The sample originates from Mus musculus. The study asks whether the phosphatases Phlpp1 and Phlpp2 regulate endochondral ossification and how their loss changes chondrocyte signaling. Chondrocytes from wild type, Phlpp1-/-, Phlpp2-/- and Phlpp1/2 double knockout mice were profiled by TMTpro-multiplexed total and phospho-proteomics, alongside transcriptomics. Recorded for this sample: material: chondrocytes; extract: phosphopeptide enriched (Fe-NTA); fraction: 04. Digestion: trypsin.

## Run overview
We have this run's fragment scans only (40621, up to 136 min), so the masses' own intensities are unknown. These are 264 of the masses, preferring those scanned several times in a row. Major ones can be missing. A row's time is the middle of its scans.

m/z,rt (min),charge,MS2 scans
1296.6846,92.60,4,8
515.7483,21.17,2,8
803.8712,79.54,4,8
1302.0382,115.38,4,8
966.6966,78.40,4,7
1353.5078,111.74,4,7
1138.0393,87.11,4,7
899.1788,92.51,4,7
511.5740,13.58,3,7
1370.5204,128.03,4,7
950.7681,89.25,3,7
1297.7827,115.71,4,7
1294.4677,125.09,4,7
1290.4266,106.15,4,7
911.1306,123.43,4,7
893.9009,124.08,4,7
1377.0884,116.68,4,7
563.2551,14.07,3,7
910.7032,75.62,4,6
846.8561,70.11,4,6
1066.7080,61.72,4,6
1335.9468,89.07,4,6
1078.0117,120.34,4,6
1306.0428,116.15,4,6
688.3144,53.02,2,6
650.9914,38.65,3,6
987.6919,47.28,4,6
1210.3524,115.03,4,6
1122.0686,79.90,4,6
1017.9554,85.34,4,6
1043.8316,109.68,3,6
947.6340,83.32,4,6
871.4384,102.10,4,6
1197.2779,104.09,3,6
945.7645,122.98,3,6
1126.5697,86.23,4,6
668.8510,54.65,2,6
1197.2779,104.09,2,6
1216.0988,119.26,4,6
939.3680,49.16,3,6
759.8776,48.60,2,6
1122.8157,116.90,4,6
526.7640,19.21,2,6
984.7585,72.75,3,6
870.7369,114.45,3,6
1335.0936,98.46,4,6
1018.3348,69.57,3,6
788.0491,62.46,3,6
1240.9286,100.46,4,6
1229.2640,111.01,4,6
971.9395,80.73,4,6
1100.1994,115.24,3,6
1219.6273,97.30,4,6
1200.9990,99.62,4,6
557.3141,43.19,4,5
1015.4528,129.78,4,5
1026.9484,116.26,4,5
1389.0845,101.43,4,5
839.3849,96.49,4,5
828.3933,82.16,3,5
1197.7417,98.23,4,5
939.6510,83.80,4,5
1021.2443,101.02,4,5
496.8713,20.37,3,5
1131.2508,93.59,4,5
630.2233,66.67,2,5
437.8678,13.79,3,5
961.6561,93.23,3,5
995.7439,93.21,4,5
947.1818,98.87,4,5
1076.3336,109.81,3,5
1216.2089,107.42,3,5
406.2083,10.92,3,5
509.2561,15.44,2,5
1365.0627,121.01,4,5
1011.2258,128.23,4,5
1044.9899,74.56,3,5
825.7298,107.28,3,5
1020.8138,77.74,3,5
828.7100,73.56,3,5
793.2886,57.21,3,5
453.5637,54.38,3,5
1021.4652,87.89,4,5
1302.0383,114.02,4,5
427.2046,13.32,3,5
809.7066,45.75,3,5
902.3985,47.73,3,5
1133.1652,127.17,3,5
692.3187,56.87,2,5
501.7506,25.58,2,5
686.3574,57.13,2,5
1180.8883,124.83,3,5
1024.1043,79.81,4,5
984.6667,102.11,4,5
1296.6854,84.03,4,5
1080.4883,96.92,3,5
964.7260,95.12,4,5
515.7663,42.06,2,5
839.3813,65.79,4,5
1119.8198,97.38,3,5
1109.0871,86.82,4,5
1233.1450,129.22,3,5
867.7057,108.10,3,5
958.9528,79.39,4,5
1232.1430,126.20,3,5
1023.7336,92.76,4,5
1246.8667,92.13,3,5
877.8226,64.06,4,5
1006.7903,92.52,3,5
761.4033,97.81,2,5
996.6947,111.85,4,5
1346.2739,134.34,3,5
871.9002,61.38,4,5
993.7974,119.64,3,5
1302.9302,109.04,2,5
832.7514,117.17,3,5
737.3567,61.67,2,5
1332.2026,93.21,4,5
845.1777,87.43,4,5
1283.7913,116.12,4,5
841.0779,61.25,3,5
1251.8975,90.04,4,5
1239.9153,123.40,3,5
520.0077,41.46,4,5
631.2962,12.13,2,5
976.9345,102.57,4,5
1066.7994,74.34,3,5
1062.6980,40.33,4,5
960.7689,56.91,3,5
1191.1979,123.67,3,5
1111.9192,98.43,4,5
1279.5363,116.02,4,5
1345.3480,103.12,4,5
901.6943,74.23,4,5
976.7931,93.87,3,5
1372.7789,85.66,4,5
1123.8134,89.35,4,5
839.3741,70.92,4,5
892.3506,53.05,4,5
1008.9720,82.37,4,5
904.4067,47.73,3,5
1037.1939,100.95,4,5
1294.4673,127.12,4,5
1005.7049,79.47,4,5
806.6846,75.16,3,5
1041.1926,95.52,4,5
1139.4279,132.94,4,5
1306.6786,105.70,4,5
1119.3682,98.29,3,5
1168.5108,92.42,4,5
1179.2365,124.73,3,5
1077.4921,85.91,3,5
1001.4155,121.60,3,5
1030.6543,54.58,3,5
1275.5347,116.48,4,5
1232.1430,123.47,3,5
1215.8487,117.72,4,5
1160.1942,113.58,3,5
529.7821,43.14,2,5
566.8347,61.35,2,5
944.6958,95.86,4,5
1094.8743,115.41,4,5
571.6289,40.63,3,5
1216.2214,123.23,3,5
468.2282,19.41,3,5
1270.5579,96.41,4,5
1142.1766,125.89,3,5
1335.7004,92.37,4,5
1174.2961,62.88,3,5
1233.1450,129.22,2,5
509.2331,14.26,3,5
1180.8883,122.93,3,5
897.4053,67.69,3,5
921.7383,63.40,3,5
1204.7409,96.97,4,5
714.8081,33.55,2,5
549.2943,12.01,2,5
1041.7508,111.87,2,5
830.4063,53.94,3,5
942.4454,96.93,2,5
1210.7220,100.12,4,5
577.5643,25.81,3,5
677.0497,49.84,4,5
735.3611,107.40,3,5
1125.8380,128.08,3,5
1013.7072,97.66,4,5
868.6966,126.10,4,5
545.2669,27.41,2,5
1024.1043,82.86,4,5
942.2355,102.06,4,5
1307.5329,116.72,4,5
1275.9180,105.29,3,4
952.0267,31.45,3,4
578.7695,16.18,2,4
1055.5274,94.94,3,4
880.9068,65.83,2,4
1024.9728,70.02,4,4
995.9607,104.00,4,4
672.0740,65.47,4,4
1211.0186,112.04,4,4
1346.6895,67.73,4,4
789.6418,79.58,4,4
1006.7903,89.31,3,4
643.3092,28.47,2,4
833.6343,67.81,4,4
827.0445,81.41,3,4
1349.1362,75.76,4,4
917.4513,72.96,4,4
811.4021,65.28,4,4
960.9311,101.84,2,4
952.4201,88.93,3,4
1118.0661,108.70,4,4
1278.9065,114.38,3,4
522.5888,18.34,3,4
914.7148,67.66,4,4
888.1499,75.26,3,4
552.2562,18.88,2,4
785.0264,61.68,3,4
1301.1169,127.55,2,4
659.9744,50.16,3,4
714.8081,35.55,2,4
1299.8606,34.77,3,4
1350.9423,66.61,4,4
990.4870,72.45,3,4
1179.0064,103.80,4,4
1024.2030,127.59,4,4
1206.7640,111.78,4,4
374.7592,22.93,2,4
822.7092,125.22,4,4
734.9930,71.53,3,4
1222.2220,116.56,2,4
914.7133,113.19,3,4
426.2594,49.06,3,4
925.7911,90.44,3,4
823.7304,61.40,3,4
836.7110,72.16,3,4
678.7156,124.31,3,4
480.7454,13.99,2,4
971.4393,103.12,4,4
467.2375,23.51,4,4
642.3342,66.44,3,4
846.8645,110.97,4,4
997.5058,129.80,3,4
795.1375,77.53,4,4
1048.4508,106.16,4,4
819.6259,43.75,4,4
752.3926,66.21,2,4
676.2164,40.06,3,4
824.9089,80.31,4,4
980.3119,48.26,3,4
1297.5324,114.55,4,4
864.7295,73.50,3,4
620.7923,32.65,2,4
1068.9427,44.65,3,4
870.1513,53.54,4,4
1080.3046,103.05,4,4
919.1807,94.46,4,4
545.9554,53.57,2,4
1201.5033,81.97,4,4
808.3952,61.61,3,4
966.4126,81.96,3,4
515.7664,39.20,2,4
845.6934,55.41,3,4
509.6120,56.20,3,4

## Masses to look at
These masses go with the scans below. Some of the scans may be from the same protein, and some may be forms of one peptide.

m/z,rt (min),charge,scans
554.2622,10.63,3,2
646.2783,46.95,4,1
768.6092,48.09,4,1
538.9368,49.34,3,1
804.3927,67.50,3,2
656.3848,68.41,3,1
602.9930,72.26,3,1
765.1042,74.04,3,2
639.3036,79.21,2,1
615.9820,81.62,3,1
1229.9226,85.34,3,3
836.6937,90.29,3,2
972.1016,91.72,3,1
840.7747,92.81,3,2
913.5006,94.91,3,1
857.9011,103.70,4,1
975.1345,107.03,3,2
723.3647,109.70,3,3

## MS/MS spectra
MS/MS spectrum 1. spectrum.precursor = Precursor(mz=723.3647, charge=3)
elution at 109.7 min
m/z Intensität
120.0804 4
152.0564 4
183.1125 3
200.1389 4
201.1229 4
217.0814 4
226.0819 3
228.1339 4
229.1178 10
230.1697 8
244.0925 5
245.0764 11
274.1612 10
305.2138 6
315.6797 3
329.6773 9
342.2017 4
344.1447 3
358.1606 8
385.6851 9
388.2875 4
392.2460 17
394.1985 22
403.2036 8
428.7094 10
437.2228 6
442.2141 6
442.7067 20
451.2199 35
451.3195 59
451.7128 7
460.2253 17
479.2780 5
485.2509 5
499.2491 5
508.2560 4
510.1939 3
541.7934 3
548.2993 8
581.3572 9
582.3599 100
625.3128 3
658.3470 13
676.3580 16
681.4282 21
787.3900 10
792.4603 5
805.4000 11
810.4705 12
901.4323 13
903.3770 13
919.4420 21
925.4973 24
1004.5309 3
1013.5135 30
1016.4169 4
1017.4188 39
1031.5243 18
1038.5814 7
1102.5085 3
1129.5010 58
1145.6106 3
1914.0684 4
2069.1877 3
Marked peaks: {"451.3195": "y1 +K(tmtpro)", "582.3599": "y2 +M", "681.4282": "y3 +V", "810.4705": "y4 +E", "925.4973": "y5 +D", "1038.5814": "y6 +L", "392.2460": "b1 +(tmtpro)-S", "479.2780": "b2 +S", "903.3770": "b5 +S(ph)QE", "1017.4188": "b6 +N", "792.4603": "y4-H2O", "548.2993": "b3-H3PO4", "676.3580": "b4-H3PO4", "805.4000": "b5-H3PO4", "919.4420": "b6-H3PO4", "1145.6106": "b8-H3PO4", "200.1389": "int NL-CO", "201.1229": "int LD-CO", "217.0814": "int DE-CO", "226.0819": "int EN-H2O", "228.1339": "int NL", "229.1178": "int LD", "244.0925": "int EN", "245.0764": "int DE", "342.2017": "int LLD", "344.1447": "int DEV", "358.1606": "int LDE", "305.2138": "intact tag"}
Best hit: (tmtpro)-SSS(ph)QENLLDEVMK(tmtpro) [secure, 98%]
Source protein: Girdin (Ccdc88a, Q5SNZ0)

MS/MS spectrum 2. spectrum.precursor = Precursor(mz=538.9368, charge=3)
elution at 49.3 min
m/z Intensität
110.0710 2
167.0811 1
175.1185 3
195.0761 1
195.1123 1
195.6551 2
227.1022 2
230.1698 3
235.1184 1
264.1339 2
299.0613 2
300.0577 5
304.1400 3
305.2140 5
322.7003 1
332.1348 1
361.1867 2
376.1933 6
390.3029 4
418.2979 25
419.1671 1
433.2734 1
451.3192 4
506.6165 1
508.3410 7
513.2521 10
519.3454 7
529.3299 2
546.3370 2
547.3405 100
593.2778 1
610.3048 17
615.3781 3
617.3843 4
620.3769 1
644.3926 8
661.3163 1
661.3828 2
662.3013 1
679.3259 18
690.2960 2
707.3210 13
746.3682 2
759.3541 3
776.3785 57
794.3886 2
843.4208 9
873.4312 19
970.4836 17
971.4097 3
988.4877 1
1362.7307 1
Marked peaks: {"175.1185": "y1 +R", "376.1933": "y3 +SN", "513.2521": "y4 +H", "610.3048": "y5 +P", "971.4097": "y8 +PPS(ph)", "418.2979": "b1 +(tmtpro)-L", "547.3405": "b2 +E", "644.3926": "b3 +P", "593.2778": "y5-NH3", "679.3259": "y6-H3PO4", "776.3785": "y7-H3PO4", "873.4312": "y8-H3PO4", "970.4836": "y9-H3PO4", "529.3299": "b2-H2O", "390.3029": "a1", "519.3454": "a2", "195.1123": "int PP", "227.1022": "int EP", "235.1184": "int PH", "110.0710": "immonium H", "305.2140": "intact tag"}
Best hit: (tmtpro)-LEPPPS(ph)PHSNR [secure, 99%]
Source protein: Arf-GAP with GTPase, ANK repeat and PH domain-containing protein 3 (Agap3, Q8VHH5)

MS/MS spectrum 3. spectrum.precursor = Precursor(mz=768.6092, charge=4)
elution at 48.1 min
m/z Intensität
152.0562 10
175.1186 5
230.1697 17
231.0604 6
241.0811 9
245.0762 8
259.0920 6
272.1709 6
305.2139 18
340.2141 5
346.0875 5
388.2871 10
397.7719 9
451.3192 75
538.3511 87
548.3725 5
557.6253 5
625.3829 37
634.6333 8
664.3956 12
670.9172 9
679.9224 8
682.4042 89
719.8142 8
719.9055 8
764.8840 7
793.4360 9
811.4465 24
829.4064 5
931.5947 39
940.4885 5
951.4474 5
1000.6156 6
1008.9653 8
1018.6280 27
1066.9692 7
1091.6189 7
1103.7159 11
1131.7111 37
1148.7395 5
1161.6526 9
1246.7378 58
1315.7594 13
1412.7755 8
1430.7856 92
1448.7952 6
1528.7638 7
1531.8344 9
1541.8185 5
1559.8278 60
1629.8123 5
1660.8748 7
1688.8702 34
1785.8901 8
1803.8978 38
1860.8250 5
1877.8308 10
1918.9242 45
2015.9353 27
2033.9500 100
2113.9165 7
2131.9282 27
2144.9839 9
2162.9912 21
Marked peaks: {"451.3192": "y1 +K(tmtpro)", "538.3511": "y2 +S", "625.3829": "y3 +S", "682.4042": "y4 +G", "811.4465": "y5 +E", "940.4885": "y6 +E", "397.7719": "b2++ +(tmtpro)-GK(tmtpro)", "931.5947": "b3 +H", "1018.6280": "b4 +S", "340.2141": "b4+++", "1131.7111": "b5 +L", "1246.7378": "b6 +D", "1528.7638": "b8 +S(ph)D", "764.8840": "b8++", "829.4064": "b9++ +E", "951.4474": "b11++ +ED", "634.6333": "b11+++", "2131.9282": "b13 +DD", "664.3956": "y4-H2O", "793.4360": "y5-H2O", "1000.6156": "b4-H2O", "1315.7594": "b7-H3PO4", "1430.7856": "b8-H3PO4", "1559.8278": "b9-H3PO4", "1688.8702": "b10-H3PO4", "1803.8978": "b11-H3PO4", "1918.9242": "b12-H3PO4", "2033.9500": "b13-H3PO4", "2113.9165": "b13-H2O", "2162.9912": "b14-H3PO4", "1103.7159": "a5", "231.0604": "int DD", "241.0811": "int EE-H2O", "245.0762": "int DE", "259.0920": "int EE", "346.0875": "int DDD", "305.2139": "intact tag"}
Best hit: (tmtpro)-GK(tmtpro)HSLDS(ph)DEEDDDEEGSSK(tmtpro) [secure, 99%]
Source protein: CD2 antigen cytoplasmic tail-binding protein 2 (Cd2bp2, Q9CWK3)

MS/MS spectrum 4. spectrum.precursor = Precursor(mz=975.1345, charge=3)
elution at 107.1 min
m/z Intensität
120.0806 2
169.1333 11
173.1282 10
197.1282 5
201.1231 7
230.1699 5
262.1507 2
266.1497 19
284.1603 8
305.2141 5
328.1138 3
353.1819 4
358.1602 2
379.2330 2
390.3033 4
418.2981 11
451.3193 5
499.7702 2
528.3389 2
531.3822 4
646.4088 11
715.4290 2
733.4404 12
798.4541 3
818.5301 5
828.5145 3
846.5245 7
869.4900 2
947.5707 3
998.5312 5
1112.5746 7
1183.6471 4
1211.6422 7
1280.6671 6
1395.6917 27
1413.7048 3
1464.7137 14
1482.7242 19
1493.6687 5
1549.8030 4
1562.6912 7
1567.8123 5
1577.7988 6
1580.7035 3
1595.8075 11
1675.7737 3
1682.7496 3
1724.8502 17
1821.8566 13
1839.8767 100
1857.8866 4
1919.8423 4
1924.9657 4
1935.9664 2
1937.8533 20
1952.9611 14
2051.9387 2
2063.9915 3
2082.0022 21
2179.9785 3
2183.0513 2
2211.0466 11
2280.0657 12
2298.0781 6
Marked peaks: {"528.3389": "y5", "798.4541": "b4", "869.4900": "b5 +A", "998.5312": "b6 +E", "499.7702": "b6++", "1112.5746": "b8 +GG", "1211.6422": "b9 +V", "1493.6687": "b11 +S(ph)D", "1580.7035": "b12 +S", "1937.8533": "b15 +LED", "2179.9785": "b17 +IE", "1280.6671": "b10-H3PO4", "1395.6917": "b11-H3PO4", "1482.7242": "b12-H3PO4", "1562.6912": "b12-H2O", "1595.8075": "b13-H3PO4", "1675.7737": "b13-H2O", "1724.8502": "b14-H3PO4", "1839.8767": "b15-H3PO4", "1919.8423": "b15-H2O", "1952.9611": "b16-H3PO4", "2082.0022": "b17-H3PO4", "2211.0466": "b18-H3PO4", "2298.0781": "b19-H3PO4", "1183.6471": "a9", "169.1333": "int PV-CO", "173.1282": "int SL-CO", "197.1282": "int PV", "201.1231": "int SL", "266.1497": "int SPV-H2O", "284.1603": "int SPV", "358.1602": "int LED", "305.2141": "intact tag"}
Best hit: (tmtpro)-HRAEAEGGVS(ph)DSLEDIEESPVSII [probable, 95%]
Source protein: Ring finger protein 113A1 (Rnf113a1, Q8R3P8)

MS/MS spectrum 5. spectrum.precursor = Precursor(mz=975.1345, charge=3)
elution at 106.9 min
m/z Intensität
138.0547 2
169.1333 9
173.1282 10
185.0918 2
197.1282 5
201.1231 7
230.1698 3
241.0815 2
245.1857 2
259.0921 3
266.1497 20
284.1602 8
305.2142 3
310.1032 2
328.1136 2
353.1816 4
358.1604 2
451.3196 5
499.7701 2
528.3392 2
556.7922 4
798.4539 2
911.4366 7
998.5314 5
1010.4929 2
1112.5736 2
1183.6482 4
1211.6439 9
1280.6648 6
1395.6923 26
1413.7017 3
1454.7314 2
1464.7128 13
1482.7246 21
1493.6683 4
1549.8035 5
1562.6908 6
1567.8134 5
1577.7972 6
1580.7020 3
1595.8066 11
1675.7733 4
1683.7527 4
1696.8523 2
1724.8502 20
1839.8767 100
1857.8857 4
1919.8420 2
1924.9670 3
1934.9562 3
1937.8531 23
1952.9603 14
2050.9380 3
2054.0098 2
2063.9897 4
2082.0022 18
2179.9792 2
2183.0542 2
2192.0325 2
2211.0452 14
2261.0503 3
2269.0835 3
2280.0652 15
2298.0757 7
Same precursor as scan 4 and at about the same time. Recurring here: scan 4's b6++, b8, b9, b11, b12, b15, b17 and y5.
Marked peaks: {"245.1857": "y2 +II", "528.3392": "y5 +PVS", "798.4539": "b4", "998.5314": "b6 +AE", "499.7701": "b6++", "1112.5736": "b8 +GG", "556.7922": "b8++", "1211.6439": "b9 +V", "1493.6683": "b11 +S(ph)D", "1580.7020": "b12 +S", "1937.8531": "b15 +LED", "2050.9380": "b16 +I", "2179.9792": "b17 +E", "1280.6648": "b10-H3PO4", "1395.6923": "b11-H3PO4", "1482.7246": "b12-H3PO4", "1562.6908": "b12-H2O", "1595.8066": "b13-H3PO4", "1675.7733": "b13-H2O", "1724.8502": "b14-H3PO4", "1839.8767": "b15-H3PO4", "1919.8420": "b15-H2O", "1952.9603": "b16-H3PO4", "2082.0022": "b17-H3PO4", "2211.0452": "b18-H3PO4", "2298.0757": "b19-H3PO4", "1183.6482": "a9", "169.1333": "int PV-CO", "173.1282": "int SL-CO", "185.0918": "int SP", "197.1282": "int PV", "201.1231": "int SL", "241.0815": "int EE-H2O", "259.0921": "int EE", "266.1497": "int SPV-H2O", "284.1602": "int SPV", "358.1604": "int LED", "305.2142": "intact tag"}
Best hit: (tmtpro)-HRAEAEGGVS(ph)DSLEDIEESPVSII [probable, 95%] or (tmtpro)-HRAEAEGGVSDS(ph)LEDIEESPVSII [outside chance, 5%]
These differ only in where the modification sits.
Source protein: Ring finger protein 113A1 (Rnf113a1, Q8R3P8)

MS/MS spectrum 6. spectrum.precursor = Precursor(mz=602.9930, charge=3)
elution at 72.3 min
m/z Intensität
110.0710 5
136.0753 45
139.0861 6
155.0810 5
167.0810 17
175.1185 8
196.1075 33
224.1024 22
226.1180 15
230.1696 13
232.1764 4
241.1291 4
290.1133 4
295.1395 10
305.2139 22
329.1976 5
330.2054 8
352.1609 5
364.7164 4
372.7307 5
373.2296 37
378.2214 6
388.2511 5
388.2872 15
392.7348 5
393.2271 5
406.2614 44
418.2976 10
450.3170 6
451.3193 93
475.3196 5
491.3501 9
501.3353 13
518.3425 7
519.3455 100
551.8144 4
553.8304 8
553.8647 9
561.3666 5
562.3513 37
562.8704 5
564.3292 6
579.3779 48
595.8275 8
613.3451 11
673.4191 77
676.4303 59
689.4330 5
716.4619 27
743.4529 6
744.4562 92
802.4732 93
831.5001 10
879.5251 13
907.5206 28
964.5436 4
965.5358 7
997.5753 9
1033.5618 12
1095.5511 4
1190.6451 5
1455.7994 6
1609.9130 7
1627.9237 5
Marked peaks: {"451.3193": "y1 +K(tmtpro)", "579.3779": "y2 +Q", "676.4303": "y3 +P", "406.2614": "b1 +(tmtpro)-T", "519.3455": "b2 +L", "673.4191": "b4 +PG", "744.4562": "b5 +A", "907.5206": "b6 +Y", "964.5436": "b7 +G", "561.3666": "y2-H2O", "562.3513": "y2-NH3", "330.2054": "y3-NH3++", "373.2296": "y4-H3PO4++", "802.4732": "y5-H3PO4", "965.5358": "y6-H3PO4", "1190.6451": "y9-H3PO4", "595.8275": "y9-H3PO4++", "501.3353": "b2-H2O", "1033.5618": "b8-H3PO4", "491.3501": "a2", "716.4619": "a5", "879.5251": "a6", "155.0810": "int PG", "226.1180": "int PQ", "136.0753": "immonium Y", "305.2139": "intact tag"}
Best hit: (tmtpro)-TLPGAYGS(ph)PQK(tmtpro) [secure, 99%]
Source protein: DNA repair protein REV1 (Rev1, Q920Q2)

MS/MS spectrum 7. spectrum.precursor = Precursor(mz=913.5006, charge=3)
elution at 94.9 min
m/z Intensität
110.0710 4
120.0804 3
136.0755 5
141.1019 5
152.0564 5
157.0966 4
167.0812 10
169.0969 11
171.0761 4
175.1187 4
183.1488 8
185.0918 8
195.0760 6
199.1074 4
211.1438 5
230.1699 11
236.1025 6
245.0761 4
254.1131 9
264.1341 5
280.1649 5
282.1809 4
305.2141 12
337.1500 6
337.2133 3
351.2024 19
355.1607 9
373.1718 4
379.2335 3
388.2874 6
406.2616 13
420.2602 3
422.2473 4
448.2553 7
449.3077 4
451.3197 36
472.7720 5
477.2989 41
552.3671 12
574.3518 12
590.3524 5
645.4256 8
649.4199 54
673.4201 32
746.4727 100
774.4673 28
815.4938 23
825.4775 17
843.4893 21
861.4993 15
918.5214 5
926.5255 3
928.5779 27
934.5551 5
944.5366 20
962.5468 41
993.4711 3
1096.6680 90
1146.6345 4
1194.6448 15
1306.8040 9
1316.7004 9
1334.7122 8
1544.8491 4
Marked peaks: {"451.3197": "y1 +K(tmtpro)", "552.3671": "y2 +T", "649.4199": "y3 +P", "746.4727": "y4 +P", "1194.6448": "y8", "406.2616": "b1 +(tmtpro)-T", "477.2989": "b2 +A", "574.3518": "b3 +P", "673.4201": "b4 +V", "774.4673": "b5 +T", "861.4993": "b6 +S", "962.5468": "b7 +T", "1146.6345": "b9 +PS", "1334.7122": "b11 +ST", "1544.8491": "b13 +PI", "815.4938": "y5-H3PO4", "928.5779": "y6-H3PO4", "1096.6680": "y8-H3PO4", "1306.8040": "y10-H3PO4", "843.4893": "b6-H2O", "944.5366": "b7-H2O", "1316.7004": "b11-H2O", "449.3077": "a2", "645.4256": "a4", "934.5551": "a7", "141.1019": "int AP-CO", "157.0966": "int PS-CO", "167.0812": "int PS-H2O", "169.0969": "int AP", "183.1488": "int PI-CO", "185.0918": "int PS", "199.1074": "int TP", "211.1438": "int PI", "282.1809": "int IPA", "373.1718": "int STPS", "379.2335": "int PIPA", "305.2141": "intact tag"}
Best hit: (tmtpro)-TAPVTSTPSSTPIPALS(ph)PPTK(tmtpro) [secure, 99%]
Source protein: Pogo transposable element with ZNF domain (Pogz, Q8BZH4)

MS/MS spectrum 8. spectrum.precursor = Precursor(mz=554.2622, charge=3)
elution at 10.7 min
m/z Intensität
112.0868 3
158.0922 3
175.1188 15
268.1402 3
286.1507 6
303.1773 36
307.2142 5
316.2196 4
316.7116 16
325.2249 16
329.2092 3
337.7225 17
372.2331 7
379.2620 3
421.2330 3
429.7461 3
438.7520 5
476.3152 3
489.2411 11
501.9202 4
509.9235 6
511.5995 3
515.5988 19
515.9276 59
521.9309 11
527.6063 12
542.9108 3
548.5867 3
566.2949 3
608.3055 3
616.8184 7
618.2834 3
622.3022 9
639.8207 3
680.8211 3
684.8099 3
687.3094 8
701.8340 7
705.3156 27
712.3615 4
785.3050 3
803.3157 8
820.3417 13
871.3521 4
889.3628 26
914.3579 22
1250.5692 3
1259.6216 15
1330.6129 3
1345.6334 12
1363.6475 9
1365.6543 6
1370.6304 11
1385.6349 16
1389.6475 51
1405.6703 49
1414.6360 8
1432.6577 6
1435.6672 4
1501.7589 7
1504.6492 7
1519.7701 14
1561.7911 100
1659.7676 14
Marked peaks: {"175.1188": "y1 +R", "303.1773": "y2 +Q", "489.2411": "y4 +GE", "618.2834": "y5 +E", "705.3156": "y6 +S", "820.3417": "y7 +D", "337.7225": "b3++ +(tmtpro)-GRR", "158.0922": "y1-NH3", "286.1507": "y2-NH3", "687.3094": "y6-H2O", "803.3157": "y7-NH3", "889.3628": "y8-H3PO4", "329.2092": "b3-NH3++", "372.2331": "b4-H3PO4++", "429.7461": "b5-H3PO4++", "566.2949": "b8-H3PO4++", "548.5867": "precursor-NH3+++", "112.0868": "immonium R-NH3"}
Best hit: (tmtpro)-GRRS(ph)DSEGEQR [secure, 99%]
Source protein: Splicing factor Cactin (Cactin, Q9CS00)

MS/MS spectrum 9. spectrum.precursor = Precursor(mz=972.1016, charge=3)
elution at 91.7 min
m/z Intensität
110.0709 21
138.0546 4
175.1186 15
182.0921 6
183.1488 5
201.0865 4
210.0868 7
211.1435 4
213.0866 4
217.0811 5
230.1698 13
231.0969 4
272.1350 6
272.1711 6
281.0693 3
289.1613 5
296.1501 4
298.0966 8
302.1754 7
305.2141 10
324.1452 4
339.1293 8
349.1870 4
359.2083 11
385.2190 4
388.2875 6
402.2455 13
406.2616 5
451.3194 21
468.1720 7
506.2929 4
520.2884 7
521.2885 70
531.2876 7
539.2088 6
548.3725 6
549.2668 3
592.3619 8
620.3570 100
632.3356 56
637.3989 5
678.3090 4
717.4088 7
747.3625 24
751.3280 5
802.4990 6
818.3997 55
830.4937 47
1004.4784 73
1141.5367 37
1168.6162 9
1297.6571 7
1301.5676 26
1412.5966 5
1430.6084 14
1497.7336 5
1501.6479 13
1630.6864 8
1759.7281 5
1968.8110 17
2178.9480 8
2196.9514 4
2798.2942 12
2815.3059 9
Marked peaks: {"175.1186": "y1 +R", "289.1613": "y2 +N", "402.2455": "y3 +L", "531.2876": "y4 +E", "632.3356": "y5 +T", "747.3625": "y6 +D", "818.3997": "y7 +A", "1004.4784": "y8 +W", "1141.5367": "y9 +H", "1301.5676": "y10 +C(cam)", "1430.6084": "y11 +E", "1501.6479": "y12 +A", "751.3280": "y12++", "1630.6864": "y13 +E", "1759.7281": "y14 +E", "406.2616": "b1 +(tmtpro)-T", "521.2885": "b2 +D", "620.3570": "b3 +V", "717.4088": "b4 +P", "830.4937": "b5 +L", "272.1350": "y2-NH3", "385.2190": "y3-NH3", "1412.5966": "y11-H2O", "2196.9514": "y19-H3PO4", "592.3619": "a3", "802.4990": "a5", "183.1488": "int PL-CO", "201.0865": "int AE", "211.1435": "int PL", "213.0866": "int TE-H2O", "217.0811": "int DT", "231.0969": "int TE", "296.1501": "int HW-CO", "298.0966": "int C(cam)H", "324.1452": "int HW", "110.0709": "immonium H", "305.2141": "intact tag"}
Best hit: (tmtpro)-TDVPLSS(ph)AEEAEC(cam)HWADTELNR [favoured, 65%] or (tmtpro)-TDVPLS(ph)SAEEAEC(cam)HWADTELNR [outside chance, 30%]
These differ only in where the modification sits.
Source protein: Protein O-linked-mannose beta-1,2-N-acetylglucosaminyltransferase 1 (Pomgnt1, Q91X88)

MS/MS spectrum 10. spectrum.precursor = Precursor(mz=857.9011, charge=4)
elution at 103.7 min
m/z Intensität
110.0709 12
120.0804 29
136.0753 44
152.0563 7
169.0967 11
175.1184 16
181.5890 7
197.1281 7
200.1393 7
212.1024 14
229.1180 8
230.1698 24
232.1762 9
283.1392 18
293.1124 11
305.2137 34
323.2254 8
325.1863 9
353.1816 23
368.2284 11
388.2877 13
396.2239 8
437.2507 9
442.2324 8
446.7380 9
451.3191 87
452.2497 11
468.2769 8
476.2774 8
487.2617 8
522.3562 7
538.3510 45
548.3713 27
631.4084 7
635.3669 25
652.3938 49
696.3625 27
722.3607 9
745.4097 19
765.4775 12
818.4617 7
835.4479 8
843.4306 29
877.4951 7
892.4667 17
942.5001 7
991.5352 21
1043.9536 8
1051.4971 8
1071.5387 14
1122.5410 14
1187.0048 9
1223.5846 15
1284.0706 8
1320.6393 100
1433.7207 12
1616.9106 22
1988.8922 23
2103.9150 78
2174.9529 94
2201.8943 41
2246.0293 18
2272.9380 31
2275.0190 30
Marked peaks: {"451.3191": "y1 +K(tmtpro)", "538.3510": "y2 +S", "652.3938": "y3 +N", "765.4775": "y4 +L", "476.2774": "b2 +(tmtpro)-NG", "696.3625": "b4 +YG", "843.4306": "b5 +F", "942.5001": "b6 +V", "1071.5387": "b7 +E", "2201.8943": "b16", "2272.9380": "b17 +A", "635.3669": "y3-NH3", "877.4951": "y5-NH3", "1988.8922": "b15-H3PO4", "2103.9150": "b16-H3PO4", "2174.9529": "b17-H3PO4", "229.1180": "int VE", "293.1124": "int YE", "120.0804": "immonium F", "136.0753": "immonium Y", "305.2137": "intact tag"}
Best hit: (tmtpro)-NGYGFVEFEDS(ph)RDADDAVYELNSK(tmtpro) [probable, 95%]
Source protein: Serine/arginine-rich splicing factor 6 (Srsf6, Q3TWW8)

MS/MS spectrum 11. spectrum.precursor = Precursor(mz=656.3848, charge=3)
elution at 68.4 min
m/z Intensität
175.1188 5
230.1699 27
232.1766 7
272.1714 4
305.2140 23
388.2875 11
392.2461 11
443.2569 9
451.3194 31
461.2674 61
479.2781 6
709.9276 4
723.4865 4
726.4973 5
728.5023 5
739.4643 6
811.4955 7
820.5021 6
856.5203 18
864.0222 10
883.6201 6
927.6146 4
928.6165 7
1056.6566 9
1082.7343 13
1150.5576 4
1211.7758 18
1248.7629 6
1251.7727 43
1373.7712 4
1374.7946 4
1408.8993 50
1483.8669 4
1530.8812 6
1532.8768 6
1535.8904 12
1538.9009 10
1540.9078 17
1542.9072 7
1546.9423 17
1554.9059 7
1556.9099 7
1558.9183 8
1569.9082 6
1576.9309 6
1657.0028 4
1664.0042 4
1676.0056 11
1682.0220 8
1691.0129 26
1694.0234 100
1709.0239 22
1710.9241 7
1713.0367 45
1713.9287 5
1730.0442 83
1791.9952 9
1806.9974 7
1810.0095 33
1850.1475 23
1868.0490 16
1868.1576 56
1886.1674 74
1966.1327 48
Marked peaks: {"451.3194": "y1 +K(tmtpro)", "883.6201": "y2 +K(tmtpro)", "392.2461": "b1 +(tmtpro)-S", "479.2781": "b2 +S", "1374.7946": "y6-NH3", "739.4643": "y8-H3PO4++", "461.2674": "b2-H2O", "709.9276": "b8-H3PO4++", "305.2140": "intact tag"}
Best hit: (tmtpro)-SSPVES(ph)LK(tmtpro)K(tmtpro) [favoured, 65%] or (tmtpro)-SS(ph)PVESLK(tmtpro)K(tmtpro) [outside chance, 25%]
These differ only in where the modification sits.
Source protein: Eukaryotic translation initiation factor 4E transporter (Eif4enif1, Q9EST3)

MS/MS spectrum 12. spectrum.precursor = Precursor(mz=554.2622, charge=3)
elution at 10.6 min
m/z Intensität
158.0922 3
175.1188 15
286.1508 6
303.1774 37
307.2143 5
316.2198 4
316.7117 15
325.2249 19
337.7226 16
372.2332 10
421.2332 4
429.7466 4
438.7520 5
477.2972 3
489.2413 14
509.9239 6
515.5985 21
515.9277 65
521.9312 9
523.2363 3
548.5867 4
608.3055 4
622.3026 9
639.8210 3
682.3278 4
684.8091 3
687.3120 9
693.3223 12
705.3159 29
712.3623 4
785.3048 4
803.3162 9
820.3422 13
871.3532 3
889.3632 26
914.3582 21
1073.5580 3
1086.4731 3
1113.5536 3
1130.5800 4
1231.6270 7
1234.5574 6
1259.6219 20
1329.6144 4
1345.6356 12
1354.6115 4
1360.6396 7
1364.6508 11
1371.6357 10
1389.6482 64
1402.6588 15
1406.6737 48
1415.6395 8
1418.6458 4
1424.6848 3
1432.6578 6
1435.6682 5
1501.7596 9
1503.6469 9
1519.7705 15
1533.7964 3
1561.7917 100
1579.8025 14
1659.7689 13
Same precursor as scan 8 and at about the same time. The peaks in common include scan 8's b3++, y1, y2, y4, y6 and y7.
Marked peaks: {"175.1188": "y1 +R", "303.1774": "y2 +Q", "489.2413": "y4 +GE", "705.3159": "y6 +SE", "820.3422": "y7 +D", "337.7226": "b3++ +(tmtpro)-GRR", "158.0922": "y1-NH3", "286.1508": "y2-NH3", "687.3120": "y6-H2O", "803.3162": "y7-NH3", "889.3632": "y8-H3PO4", "523.2363": "y9-H3PO4++", "372.2332": "b4-H3PO4++", "429.7466": "b5-H3PO4++", "548.5867": "precursor-NH3+++"}
Best hit: (tmtpro)-GRRS(ph)DSEGEQR [secure, 99%]
Source protein: Splicing factor Cactin (Cactin, Q9CS00)

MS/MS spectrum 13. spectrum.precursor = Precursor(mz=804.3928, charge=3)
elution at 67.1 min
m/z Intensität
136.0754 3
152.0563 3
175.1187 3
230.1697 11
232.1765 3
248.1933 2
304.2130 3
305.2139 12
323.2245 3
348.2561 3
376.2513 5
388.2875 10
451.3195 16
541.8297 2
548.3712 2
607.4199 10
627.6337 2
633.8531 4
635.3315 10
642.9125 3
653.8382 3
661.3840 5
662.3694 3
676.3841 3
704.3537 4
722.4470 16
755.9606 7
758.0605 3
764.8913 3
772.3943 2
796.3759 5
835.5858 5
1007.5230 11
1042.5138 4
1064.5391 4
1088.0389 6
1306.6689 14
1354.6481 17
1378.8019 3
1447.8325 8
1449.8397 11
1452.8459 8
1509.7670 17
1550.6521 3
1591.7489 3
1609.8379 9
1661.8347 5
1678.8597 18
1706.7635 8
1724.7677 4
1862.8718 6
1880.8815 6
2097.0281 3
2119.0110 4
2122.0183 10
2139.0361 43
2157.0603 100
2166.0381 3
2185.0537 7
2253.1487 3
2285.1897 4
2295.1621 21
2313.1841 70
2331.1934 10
Marked peaks: {"451.3195": "y1 +K(tmtpro)", "607.4199": "y2 +R", "304.2130": "y2++", "722.4470": "y3 +D", "1306.6689": "y8", "653.8382": "y8++", "1609.8379": "y10 +FR", "376.2513": "b1 +(tmtpro)-A", "635.3315": "b4 +GSD", "1678.8597": "y11-H3PO4", "704.3537": "b5-H3PO4", "1007.5230": "b7-H3PO4", "1591.7489": "b12-H3PO4", "796.3759": "b12-H3PO4++", "1706.7635": "b13-H3PO4", "1862.8718": "b14-H3PO4", "348.2561": "a1", "305.2139": "intact tag"}
Best hit: (tmtpro)-AGSDS(ph)FRPGEWDDRK(tmtpro) [secure, 98%]
Source protein: Protein lifeguard 3 (Tmbim1, Q8BJZ3)

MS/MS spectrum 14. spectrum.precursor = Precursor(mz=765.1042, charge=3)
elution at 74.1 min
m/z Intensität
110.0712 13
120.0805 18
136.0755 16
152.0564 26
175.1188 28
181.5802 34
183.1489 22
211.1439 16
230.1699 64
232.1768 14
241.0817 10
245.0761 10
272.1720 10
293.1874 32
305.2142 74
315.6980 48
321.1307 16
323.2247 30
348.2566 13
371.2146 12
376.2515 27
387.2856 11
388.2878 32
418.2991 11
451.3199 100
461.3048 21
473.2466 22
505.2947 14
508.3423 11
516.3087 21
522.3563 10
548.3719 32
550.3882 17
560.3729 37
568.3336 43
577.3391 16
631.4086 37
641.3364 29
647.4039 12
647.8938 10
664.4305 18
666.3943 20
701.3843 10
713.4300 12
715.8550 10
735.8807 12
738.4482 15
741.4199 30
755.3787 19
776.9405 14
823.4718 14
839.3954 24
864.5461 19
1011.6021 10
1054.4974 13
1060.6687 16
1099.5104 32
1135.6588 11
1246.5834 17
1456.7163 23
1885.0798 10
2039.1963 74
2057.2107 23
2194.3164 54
Marked peaks: {"451.3199": "y1 +K(tmtpro)", "550.3882": "y2 +V", "664.4305": "y3 +N", "864.5461": "y5 +SI", "1060.6687": "y7 +PV", "376.2515": "b1 +(tmtpro)-A", "505.2947": "b2 +E", "647.4039": "y3-NH3", "1135.6588": "b5-H3PO4", "568.3336": "b5-H3PO4++", "666.3943": "b7-H3PO4++", "823.4718": "b10-H3PO4++", "348.2566": "a1", "305.2142": "intact tag"}
Best hit: (tmtpro)-AEEK(tmtpro)S(ph)PVSINVK(tmtpro) [secure, 99%]
Source protein: Cyclin-L1 (Ccnl1, Q52KE7)

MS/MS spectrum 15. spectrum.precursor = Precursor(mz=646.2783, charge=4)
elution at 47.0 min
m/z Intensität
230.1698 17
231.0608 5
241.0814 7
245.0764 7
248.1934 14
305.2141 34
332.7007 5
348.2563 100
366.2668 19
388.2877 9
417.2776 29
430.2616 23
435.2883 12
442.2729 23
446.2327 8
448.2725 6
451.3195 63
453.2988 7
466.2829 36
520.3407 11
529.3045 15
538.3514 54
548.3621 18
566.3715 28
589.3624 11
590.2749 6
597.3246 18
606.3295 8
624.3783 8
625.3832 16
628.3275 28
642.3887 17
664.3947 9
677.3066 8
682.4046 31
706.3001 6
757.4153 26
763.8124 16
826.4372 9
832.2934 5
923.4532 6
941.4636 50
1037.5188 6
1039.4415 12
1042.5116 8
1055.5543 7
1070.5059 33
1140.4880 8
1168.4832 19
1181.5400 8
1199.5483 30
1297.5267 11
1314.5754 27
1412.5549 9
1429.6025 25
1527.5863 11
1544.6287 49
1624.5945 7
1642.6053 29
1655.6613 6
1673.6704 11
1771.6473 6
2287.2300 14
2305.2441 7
Relative to scan 3, the neutral mass is about 489.32 Da lighter. Shared peaks include that scan's y1, y2, y3 and y4. Moved by the same mass: that scan's b3 to 442.2729 (b1 here), b4 to 529.3045 (b2 here), b5 to 642.3887 (b3 here), b6 to 757.4153 (b4 here), b8 to 1039.4415 (b6 here).
Marked peaks: {"451.3195": "y1 +K(tmtpro)", "538.3514": "y2 +S", "625.3832": "y3 +S", "682.4046": "y4 +G", "442.2729": "b1 +(tmtpro)-H", "529.3045": "b2 +S", "642.3887": "b3 +L", "757.4153": "b4 +D", "1039.4415": "b6 +S(ph)D", "1168.4832": "b7 +E", "1297.5267": "b8 +E", "1412.5549": "b9 +D", "1527.5863": "b10 +D", "1642.6053": "b11 +D", "1771.6473": "b12 +E", "520.3407": "y2-H2O", "664.3947": "y4-H2O", "332.7007": "y4-H2O++", "763.8124": "y11-NH3++", "624.3783": "b3-H2O", "826.4372": "b5-H3PO4", "941.4636": "b6-H3PO4", "1070.5059": "b7-H3PO4", "1199.5483": "b8-H3PO4", "1314.5754": "b9-H3PO4", "1429.6025": "b10-H3PO4", "1544.6287": "b11-H3PO4", "1624.5945": "b11-H2O", "1673.6704": "b12-H3PO4", "1140.4880": "a7", "231.0608": "int DD", "245.0764": "int DE", "305.2141": "intact tag"}
Best hit: (tmtpro)-HSLDS(ph)DEEDDDEEGSSK(tmtpro) [secure, 99%]
Source protein: CD2 antigen cytoplasmic tail-binding protein 2 (Cd2bp2, Q9CWK3)

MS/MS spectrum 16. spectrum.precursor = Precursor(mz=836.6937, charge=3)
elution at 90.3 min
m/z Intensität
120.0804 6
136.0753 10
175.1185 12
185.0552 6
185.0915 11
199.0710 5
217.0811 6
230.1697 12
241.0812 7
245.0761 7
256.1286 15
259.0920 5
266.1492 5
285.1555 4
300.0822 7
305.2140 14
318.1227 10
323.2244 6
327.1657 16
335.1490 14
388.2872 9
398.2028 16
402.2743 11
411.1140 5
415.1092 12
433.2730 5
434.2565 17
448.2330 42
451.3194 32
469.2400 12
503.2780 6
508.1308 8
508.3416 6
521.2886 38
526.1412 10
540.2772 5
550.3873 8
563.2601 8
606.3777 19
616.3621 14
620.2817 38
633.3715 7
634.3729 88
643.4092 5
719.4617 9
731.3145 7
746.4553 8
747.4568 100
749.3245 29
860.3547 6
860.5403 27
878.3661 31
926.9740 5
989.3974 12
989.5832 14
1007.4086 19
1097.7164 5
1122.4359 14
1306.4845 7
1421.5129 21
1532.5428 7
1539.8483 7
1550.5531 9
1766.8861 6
Marked peaks: {"175.1185": "y1 +R", "335.1490": "y2 +C(cam)", "448.2330": "y3 +L", "563.2601": "y4 +D", "620.2817": "y5 +G", "749.3245": "y6 +E", "878.3661": "y7 +E", "1007.4086": "y8 +E", "1122.4359": "y9 +D", "434.2565": "b1 +(tmtpro)-E", "521.2886": "b2 +S", "634.3729": "b3 +L", "747.4568": "b4 +L", "860.5403": "b5 +L", "989.5832": "b6 +E", "318.1227": "y2-NH3", "731.3145": "y6-H2O", "860.3547": "y7-H2O", "989.3974": "y8-H2O", "1306.4845": "y11-H3PO4", "1421.5129": "y12-H3PO4", "1550.5531": "y13-H3PO4", "503.2780": "b2-H2O", "616.3621": "b3-H2O", "606.3777": "a3", "719.4617": "a4", "217.0811": "int ED-CO", "241.0812": "int EE-H2O", "245.0761": "int ED", "259.0920": "int EE", "305.2140": "intact tag"}
Best hit: (tmtpro)-ESLLLEDS(ph)DDEEEGDLC(cam)R [secure, 99%]
Source protein: E3 ubiquitin-protein ligase MARCHF7 (Marchf7, Q9WV66)

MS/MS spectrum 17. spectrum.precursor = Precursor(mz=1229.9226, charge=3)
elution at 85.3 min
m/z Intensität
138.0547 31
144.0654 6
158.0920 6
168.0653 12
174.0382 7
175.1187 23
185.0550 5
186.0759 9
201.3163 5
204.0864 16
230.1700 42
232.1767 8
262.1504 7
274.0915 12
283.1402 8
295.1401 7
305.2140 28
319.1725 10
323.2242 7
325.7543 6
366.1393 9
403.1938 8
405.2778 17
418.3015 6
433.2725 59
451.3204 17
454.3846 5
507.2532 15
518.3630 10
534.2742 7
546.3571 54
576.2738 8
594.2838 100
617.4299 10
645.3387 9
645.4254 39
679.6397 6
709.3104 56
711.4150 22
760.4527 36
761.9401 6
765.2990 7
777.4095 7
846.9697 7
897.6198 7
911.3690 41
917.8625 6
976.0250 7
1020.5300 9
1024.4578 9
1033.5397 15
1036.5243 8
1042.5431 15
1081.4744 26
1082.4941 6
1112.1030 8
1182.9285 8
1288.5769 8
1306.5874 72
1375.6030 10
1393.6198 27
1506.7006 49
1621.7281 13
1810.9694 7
Marked peaks: {"175.1187": "y1 +R", "262.1504": "y2 +S", "319.1725": "y3 +G", "507.2532": "y5 +ST", "594.2838": "y6 +S", "709.3104": "y7 +D", "911.3690": "y9 +SD", "1024.4578": "y10 +I", "1081.4744": "y11 +G", "1306.5874": "y13 +PQ", "1393.6198": "y14 +S", "1506.7006": "y15 +I", "1621.7281": "y16 +D", "433.2725": "b1 +(tmtpro)-Q", "546.3571": "b2 +L", "645.4254": "b3 +V", "760.4527": "b4 +N(deam)", "711.4150": "b7++ +NK(tmtpro)D", "158.0920": "y1-NH3", "403.1938": "y4-NH3", "576.2738": "y6-H2O", "1288.5769": "y13-H2O", "1375.6030": "y14-H2O", "846.9697": "b10-H3PO4++", "1042.5431": "b13-H3PO4++", "405.2778": "a1", "518.3630": "a2", "617.4299": "a3", "283.1402": "int PQG", "777.4095": "int N(deam)NK(tmtpro)D", "305.2140": "intact tag"}
Best hit: (tmtpro)-QLVN(deam)NK(tmtpro)DT(ph)TSFEDISPQGISDDSSTGSR [probable, 90%]
Source protein: Girdin (Ccdc88a, Q5SNZ0)

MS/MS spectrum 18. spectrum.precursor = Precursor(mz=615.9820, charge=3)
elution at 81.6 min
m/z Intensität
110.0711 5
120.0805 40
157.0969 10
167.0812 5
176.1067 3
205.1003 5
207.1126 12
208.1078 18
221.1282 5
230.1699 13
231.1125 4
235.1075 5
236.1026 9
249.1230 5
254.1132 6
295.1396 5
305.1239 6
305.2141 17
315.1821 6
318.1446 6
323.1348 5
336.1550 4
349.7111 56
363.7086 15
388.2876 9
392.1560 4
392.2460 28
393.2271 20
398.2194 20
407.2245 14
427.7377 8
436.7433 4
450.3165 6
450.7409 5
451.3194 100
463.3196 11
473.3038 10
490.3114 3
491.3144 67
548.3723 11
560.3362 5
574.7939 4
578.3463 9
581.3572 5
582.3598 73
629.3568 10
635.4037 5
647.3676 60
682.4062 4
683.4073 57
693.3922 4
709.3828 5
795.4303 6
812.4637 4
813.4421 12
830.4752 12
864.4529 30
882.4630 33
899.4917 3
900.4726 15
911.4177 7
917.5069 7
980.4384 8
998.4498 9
Marked peaks: {"451.3194": "y1 +K(tmtpro)", "582.3598": "y2 +M", "683.4073": "y3 +T", "830.4752": "y4 +F", "917.5069": "y5 +S", "392.2460": "b1 +(tmtpro)-S", "491.3144": "b2 +V", "578.3463": "b3 +S", "812.4637": "y4-H2O", "813.4421": "y4-NH3", "407.2245": "y4-NH3++", "899.4917": "y5-H2O", "900.4726": "y5-NH3", "450.7409": "y5-NH3++", "473.3038": "b2-H2O", "560.3362": "b3-H2O", "647.3676": "b4-H3PO4", "911.4177": "b6-H2O", "998.4498": "b7-H2O", "463.3196": "a2", "207.1126": "int SF-CO", "221.1282": "int FT-CO", "231.1125": "int FT-H2O", "235.1075": "int SF", "249.1230": "int FT", "318.1446": "int SFT-H2O", "336.1550": "int SFT", "120.0805": "immonium F", "305.2141": "intact tag"}
Best hit: (tmtpro)-SVSS(ph)PSSFTMK(tmtpro) [secure, 98%]
Source protein: Receptor-type tyrosine-protein phosphatase mu (Ptprm, P28828)

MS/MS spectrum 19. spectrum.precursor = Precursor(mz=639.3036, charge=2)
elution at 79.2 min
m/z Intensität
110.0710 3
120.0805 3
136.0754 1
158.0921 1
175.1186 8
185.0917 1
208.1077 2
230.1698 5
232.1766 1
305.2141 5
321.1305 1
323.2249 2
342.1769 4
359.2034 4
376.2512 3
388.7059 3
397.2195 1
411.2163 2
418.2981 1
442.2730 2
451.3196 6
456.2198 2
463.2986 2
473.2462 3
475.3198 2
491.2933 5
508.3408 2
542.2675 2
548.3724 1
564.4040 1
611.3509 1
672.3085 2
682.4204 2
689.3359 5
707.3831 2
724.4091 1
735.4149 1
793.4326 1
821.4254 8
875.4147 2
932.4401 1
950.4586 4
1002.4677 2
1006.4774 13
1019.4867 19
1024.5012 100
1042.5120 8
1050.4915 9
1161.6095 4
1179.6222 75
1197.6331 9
Marked peaks: {"175.1186": "y1 +R", "359.2034": "y3 +PS", "473.2462": "y4 +N", "491.2933": "b1 +(tmtpro)-W", "158.0921": "y1-NH3", "342.1769": "y3-NH3", "456.2198": "y4-NH3", "542.2675": "y5-H3PO4", "689.3359": "y6-H3PO4", "707.3831": "b3-H3PO4", "821.4254": "b4-H3PO4", "463.2986": "a1", "120.0805": "immonium F", "305.2141": "intact tag"}
Best hit: (tmtpro)-WFS(ph)NPSR [probable, 90%]
Source protein: Eukaryotic translation initiation factor 4E transporter (Eif4enif1, Q9EST3)

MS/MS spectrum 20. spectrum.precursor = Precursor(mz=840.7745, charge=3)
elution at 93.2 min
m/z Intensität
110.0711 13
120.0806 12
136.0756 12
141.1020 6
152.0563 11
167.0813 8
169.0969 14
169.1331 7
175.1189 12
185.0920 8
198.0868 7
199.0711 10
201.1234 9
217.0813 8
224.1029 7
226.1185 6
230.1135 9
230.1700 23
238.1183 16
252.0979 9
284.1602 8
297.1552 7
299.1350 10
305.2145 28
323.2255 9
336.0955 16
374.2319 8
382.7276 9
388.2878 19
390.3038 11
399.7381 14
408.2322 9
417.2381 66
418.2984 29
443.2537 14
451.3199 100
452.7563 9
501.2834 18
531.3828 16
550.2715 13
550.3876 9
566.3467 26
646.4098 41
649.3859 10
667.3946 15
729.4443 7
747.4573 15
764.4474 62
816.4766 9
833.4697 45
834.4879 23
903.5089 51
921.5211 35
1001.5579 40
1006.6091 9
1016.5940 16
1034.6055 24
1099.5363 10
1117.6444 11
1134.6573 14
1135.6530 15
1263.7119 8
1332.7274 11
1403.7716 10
Marked peaks: {"451.3199": "y1 +K(tmtpro)", "566.3467": "y2 +N(deam)", "667.3946": "y3 +T", "764.4474": "y4 +P", "382.7276": "y4++", "418.2984": "b1 +(tmtpro)-I", "531.3828": "b2 +L", "646.4098": "b3 +D", "747.4573": "b4 +T", "834.4879": "b5 +S", "921.5211": "b6 +S", "1034.6055": "b7 +L", "1135.6530": "b8 +T", "1263.7119": "b9 +Q", "649.3859": "y3-H2O", "833.4697": "y5-H2O", "417.2381": "y5-H2O++", "452.7563": "y6-H2O++", "1001.5579": "y7-H2O", "501.2834": "y7-H2O++", "729.4443": "b4-H2O", "816.4766": "b5-H2O", "903.5089": "b6-H2O", "1016.5940": "b7-H2O", "1117.6444": "b8-H2O", "1332.7274": "b10-H3PO4", "1403.7716": "b11-H3PO4", "390.3038": "a1", "1006.6091": "a7", "141.1020": "int AP-CO", "167.0813": "int SP-H2O", "169.0969": "int AP", "185.0920": "int SP", "199.0711": "int DT-H2O", "201.1234": "int SL", "217.0813": "int DT", "230.1135": "int TQ", "336.0955": "int S(ph)AP", "305.2145": "intact tag"}
Best hit: (tmtpro)-ILDTSSLTQS(ph)APASPTN(deam)K(tmtpro) [probable, 90%]
Source protein: Regulatory-associated protein of mTOR (Rptor, Q8K4Q0)

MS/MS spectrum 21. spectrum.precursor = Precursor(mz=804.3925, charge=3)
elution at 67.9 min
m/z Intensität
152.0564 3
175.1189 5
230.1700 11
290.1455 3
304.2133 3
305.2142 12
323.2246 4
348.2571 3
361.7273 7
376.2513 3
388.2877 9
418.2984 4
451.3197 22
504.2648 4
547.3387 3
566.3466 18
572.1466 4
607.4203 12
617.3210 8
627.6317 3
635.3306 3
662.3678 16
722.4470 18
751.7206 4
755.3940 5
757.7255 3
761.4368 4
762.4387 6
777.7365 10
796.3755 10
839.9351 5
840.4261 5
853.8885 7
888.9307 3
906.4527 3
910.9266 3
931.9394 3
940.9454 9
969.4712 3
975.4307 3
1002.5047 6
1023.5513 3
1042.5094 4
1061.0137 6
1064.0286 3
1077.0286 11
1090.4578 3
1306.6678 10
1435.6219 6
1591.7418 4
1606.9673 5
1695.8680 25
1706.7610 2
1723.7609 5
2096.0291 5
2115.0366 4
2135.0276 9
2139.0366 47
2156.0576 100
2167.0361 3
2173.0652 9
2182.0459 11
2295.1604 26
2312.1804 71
The same precursor as scan 13. Recurring here: scan 13's b1, b4, y1, y2, y2++, y3 and y8.
Marked peaks: {"451.3197": "y1 +K(tmtpro)", "607.4203": "y2 +R", "304.2133": "y2++", "722.4470": "y3 +D", "361.7273": "y3++", "1023.5513": "y5 +WD", "1306.6678": "y8 +PGE", "376.2513": "b1 +(tmtpro)-A", "635.3306": "b4 +GSD", "839.9351": "y11-H3PO4++", "969.4712": "y14-H3PO4++", "617.3210": "b4-H2O", "504.2648": "b7-H3PO4++", "1591.7418": "b12-H3PO4", "796.3755": "b12-H3PO4++", "1706.7610": "b13-H3PO4", "853.8885": "b13-H3PO4++", "931.9394": "b14-H3PO4++", "348.2571": "a1", "305.2142": "intact tag"}
Best hit: (tmtpro)-AGSDS(ph)FRPGEWDDRK(tmtpro) [secure, 98%]
Source protein: Protein lifeguard 3 (Tmbim1, Q8BJZ3)

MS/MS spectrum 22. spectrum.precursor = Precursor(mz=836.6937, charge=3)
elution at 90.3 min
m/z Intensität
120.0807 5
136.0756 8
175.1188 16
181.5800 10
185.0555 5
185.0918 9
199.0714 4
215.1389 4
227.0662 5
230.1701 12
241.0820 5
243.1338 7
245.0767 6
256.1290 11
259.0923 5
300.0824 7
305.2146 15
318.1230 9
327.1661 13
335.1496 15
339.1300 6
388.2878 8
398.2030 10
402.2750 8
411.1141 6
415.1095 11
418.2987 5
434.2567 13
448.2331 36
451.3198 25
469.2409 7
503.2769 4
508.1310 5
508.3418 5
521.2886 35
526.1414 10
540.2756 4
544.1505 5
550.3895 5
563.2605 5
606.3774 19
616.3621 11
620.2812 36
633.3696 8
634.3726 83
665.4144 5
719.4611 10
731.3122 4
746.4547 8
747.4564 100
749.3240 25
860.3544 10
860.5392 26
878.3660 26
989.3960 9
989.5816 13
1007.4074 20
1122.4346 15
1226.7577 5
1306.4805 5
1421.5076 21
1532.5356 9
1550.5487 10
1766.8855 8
Same precursor as scan 16 and at about the same time. Shared peaks include scan 16's y2, y3, y4, y5, y6, y7, y8 and y9.
Marked peaks: {"175.1188": "y1 +R", "335.1496": "y2 +C(cam)", "448.2331": "y3 +L", "563.2605": "y4 +D", "620.2812": "y5 +G", "749.3240": "y6 +E", "878.3660": "y7 +E", "1007.4074": "y8 +E", "1122.4346": "y9 +D", "434.2567": "b1 +(tmtpro)-E", "521.2886": "b2 +S", "634.3726": "b3 +L", "747.4564": "b4 +L", "860.5392": "b5 +L", "989.5816": "b6 +E", "318.1230": "y2-NH3", "731.3122": "y6-H2O", "860.3544": "y7-H2O", "989.3960": "y8-H2O", "1306.4805": "y11-H3PO4", "1421.5076": "y12-H3PO4", "1550.5487": "y13-H3PO4", "503.2769": "b2-H2O", "616.3621": "b3-H2O", "606.3774": "a3", "719.4611": "a4", "215.1389": "int LE-CO", "227.0662": "int ED-H2O", "241.0820": "int EE-H2O", "243.1338": "int LE", "245.0767": "int ED", "259.0923": "int EE", "305.2146": "intact tag"}
Best hit: (tmtpro)-ESLLLEDS(ph)DDEEEGDLC(cam)R [secure, 99%]
Source protein: E3 ubiquitin-protein ligase MARCHF7 (Marchf7, Q9WV66)

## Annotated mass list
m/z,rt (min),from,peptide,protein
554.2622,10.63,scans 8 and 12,(tmtpro)-GRRS(ph)DSEGEQR,Cactin
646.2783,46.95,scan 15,(tmtpro)-HSLDS(ph)DEEDDDEEGSSK(tmtpro),Cd2bp2
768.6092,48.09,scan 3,(tmtpro)-GK(tmtpro)HSLDS(ph)DEEDDDEEGSSK(tmtpro),Cd2bp2
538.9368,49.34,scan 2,(tmtpro)-LEPPPS(ph)PHSNR,Agap3
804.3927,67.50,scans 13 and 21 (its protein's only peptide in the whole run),(tmtpro)-AGSDS(ph)FRPGEWDDRK(tmtpro),Tmbim1 (rests on one peptide)
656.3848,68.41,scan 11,(tmtpro)-SSPVES(ph)LK(tmtpro)K(tmtpro) (site uncertain),Eif4enif1
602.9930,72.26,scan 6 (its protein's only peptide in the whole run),(tmtpro)-TLPGAYGS(ph)PQK(tmtpro),Rev1 (rests on one peptide)
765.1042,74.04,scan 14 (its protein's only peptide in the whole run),(tmtpro)-AEEK(tmtpro)S(ph)PVSINVK(tmtpro),Ccnl1 (rests on one peptide)
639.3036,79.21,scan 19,(tmtpro)-WFS(ph)NPSR,Eif4enif1
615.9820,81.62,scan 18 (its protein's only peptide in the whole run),(tmtpro)-SVSS(ph)PSSFTMK(tmtpro),Ptprm (rests on one peptide)
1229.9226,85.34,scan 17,(tmtpro)-QLVN(deam)NK(tmtpro)DT(ph)TSFEDISPQGISDDSSTGSR,Ccdc88a
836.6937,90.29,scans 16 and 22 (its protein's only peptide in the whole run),(tmtpro)-ESLLLEDS(ph)DDEEEGDLC(cam)R,Marchf7 (rests on one peptide)
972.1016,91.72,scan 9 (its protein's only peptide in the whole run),(tmtpro)-TDVPLSS(ph)AEEAEC(cam)HWADTELNR (site uncertain),Pomgnt1 (rests on one peptide)
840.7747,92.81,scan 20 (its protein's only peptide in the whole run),(tmtpro)-ILDTSSLTQS(ph)APASPTN(deam)K(tmtpro),Rptor (rests on one peptide)
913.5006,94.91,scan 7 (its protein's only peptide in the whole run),(tmtpro)-TAPVTSTPSSTPIPALS(ph)PPTK(tmtpro),Pogz (rests on one peptide)
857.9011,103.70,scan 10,(tmtpro)-NGYGFVEFEDS(ph)RDADDAVYELNSK(tmtpro),Srsf6
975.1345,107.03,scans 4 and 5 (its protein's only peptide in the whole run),(tmtpro)-HRAEAEGGVS(ph)DSLEDIEESPVSII,Rnf113a1 (rests on one peptide)
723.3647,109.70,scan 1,(tmtpro)-SSS(ph)QENLLDEVMK(tmtpro),Ccdc88a

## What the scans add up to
- Scans 1 and 17: 2 peptides of Girdin (Ccdc88a, Q5SNZ0). These scans cover residues 1553-1580 and 1702-1714 of its 1873 residues.
- Scans 3 and 15: 2 peptides of CD2 antigen cytoplasmic tail-binding protein 2 (Cd2bp2, Q9CWK3). These scans cover residues 43-61 of its 342 residues.
- Scans 11 and 19: 2 peptides of Eukaryotic translation initiation factor 4E transporter (Eif4enif1, Q9EST3). These scans cover residues 76-84 and 339-345 of its 983 residues.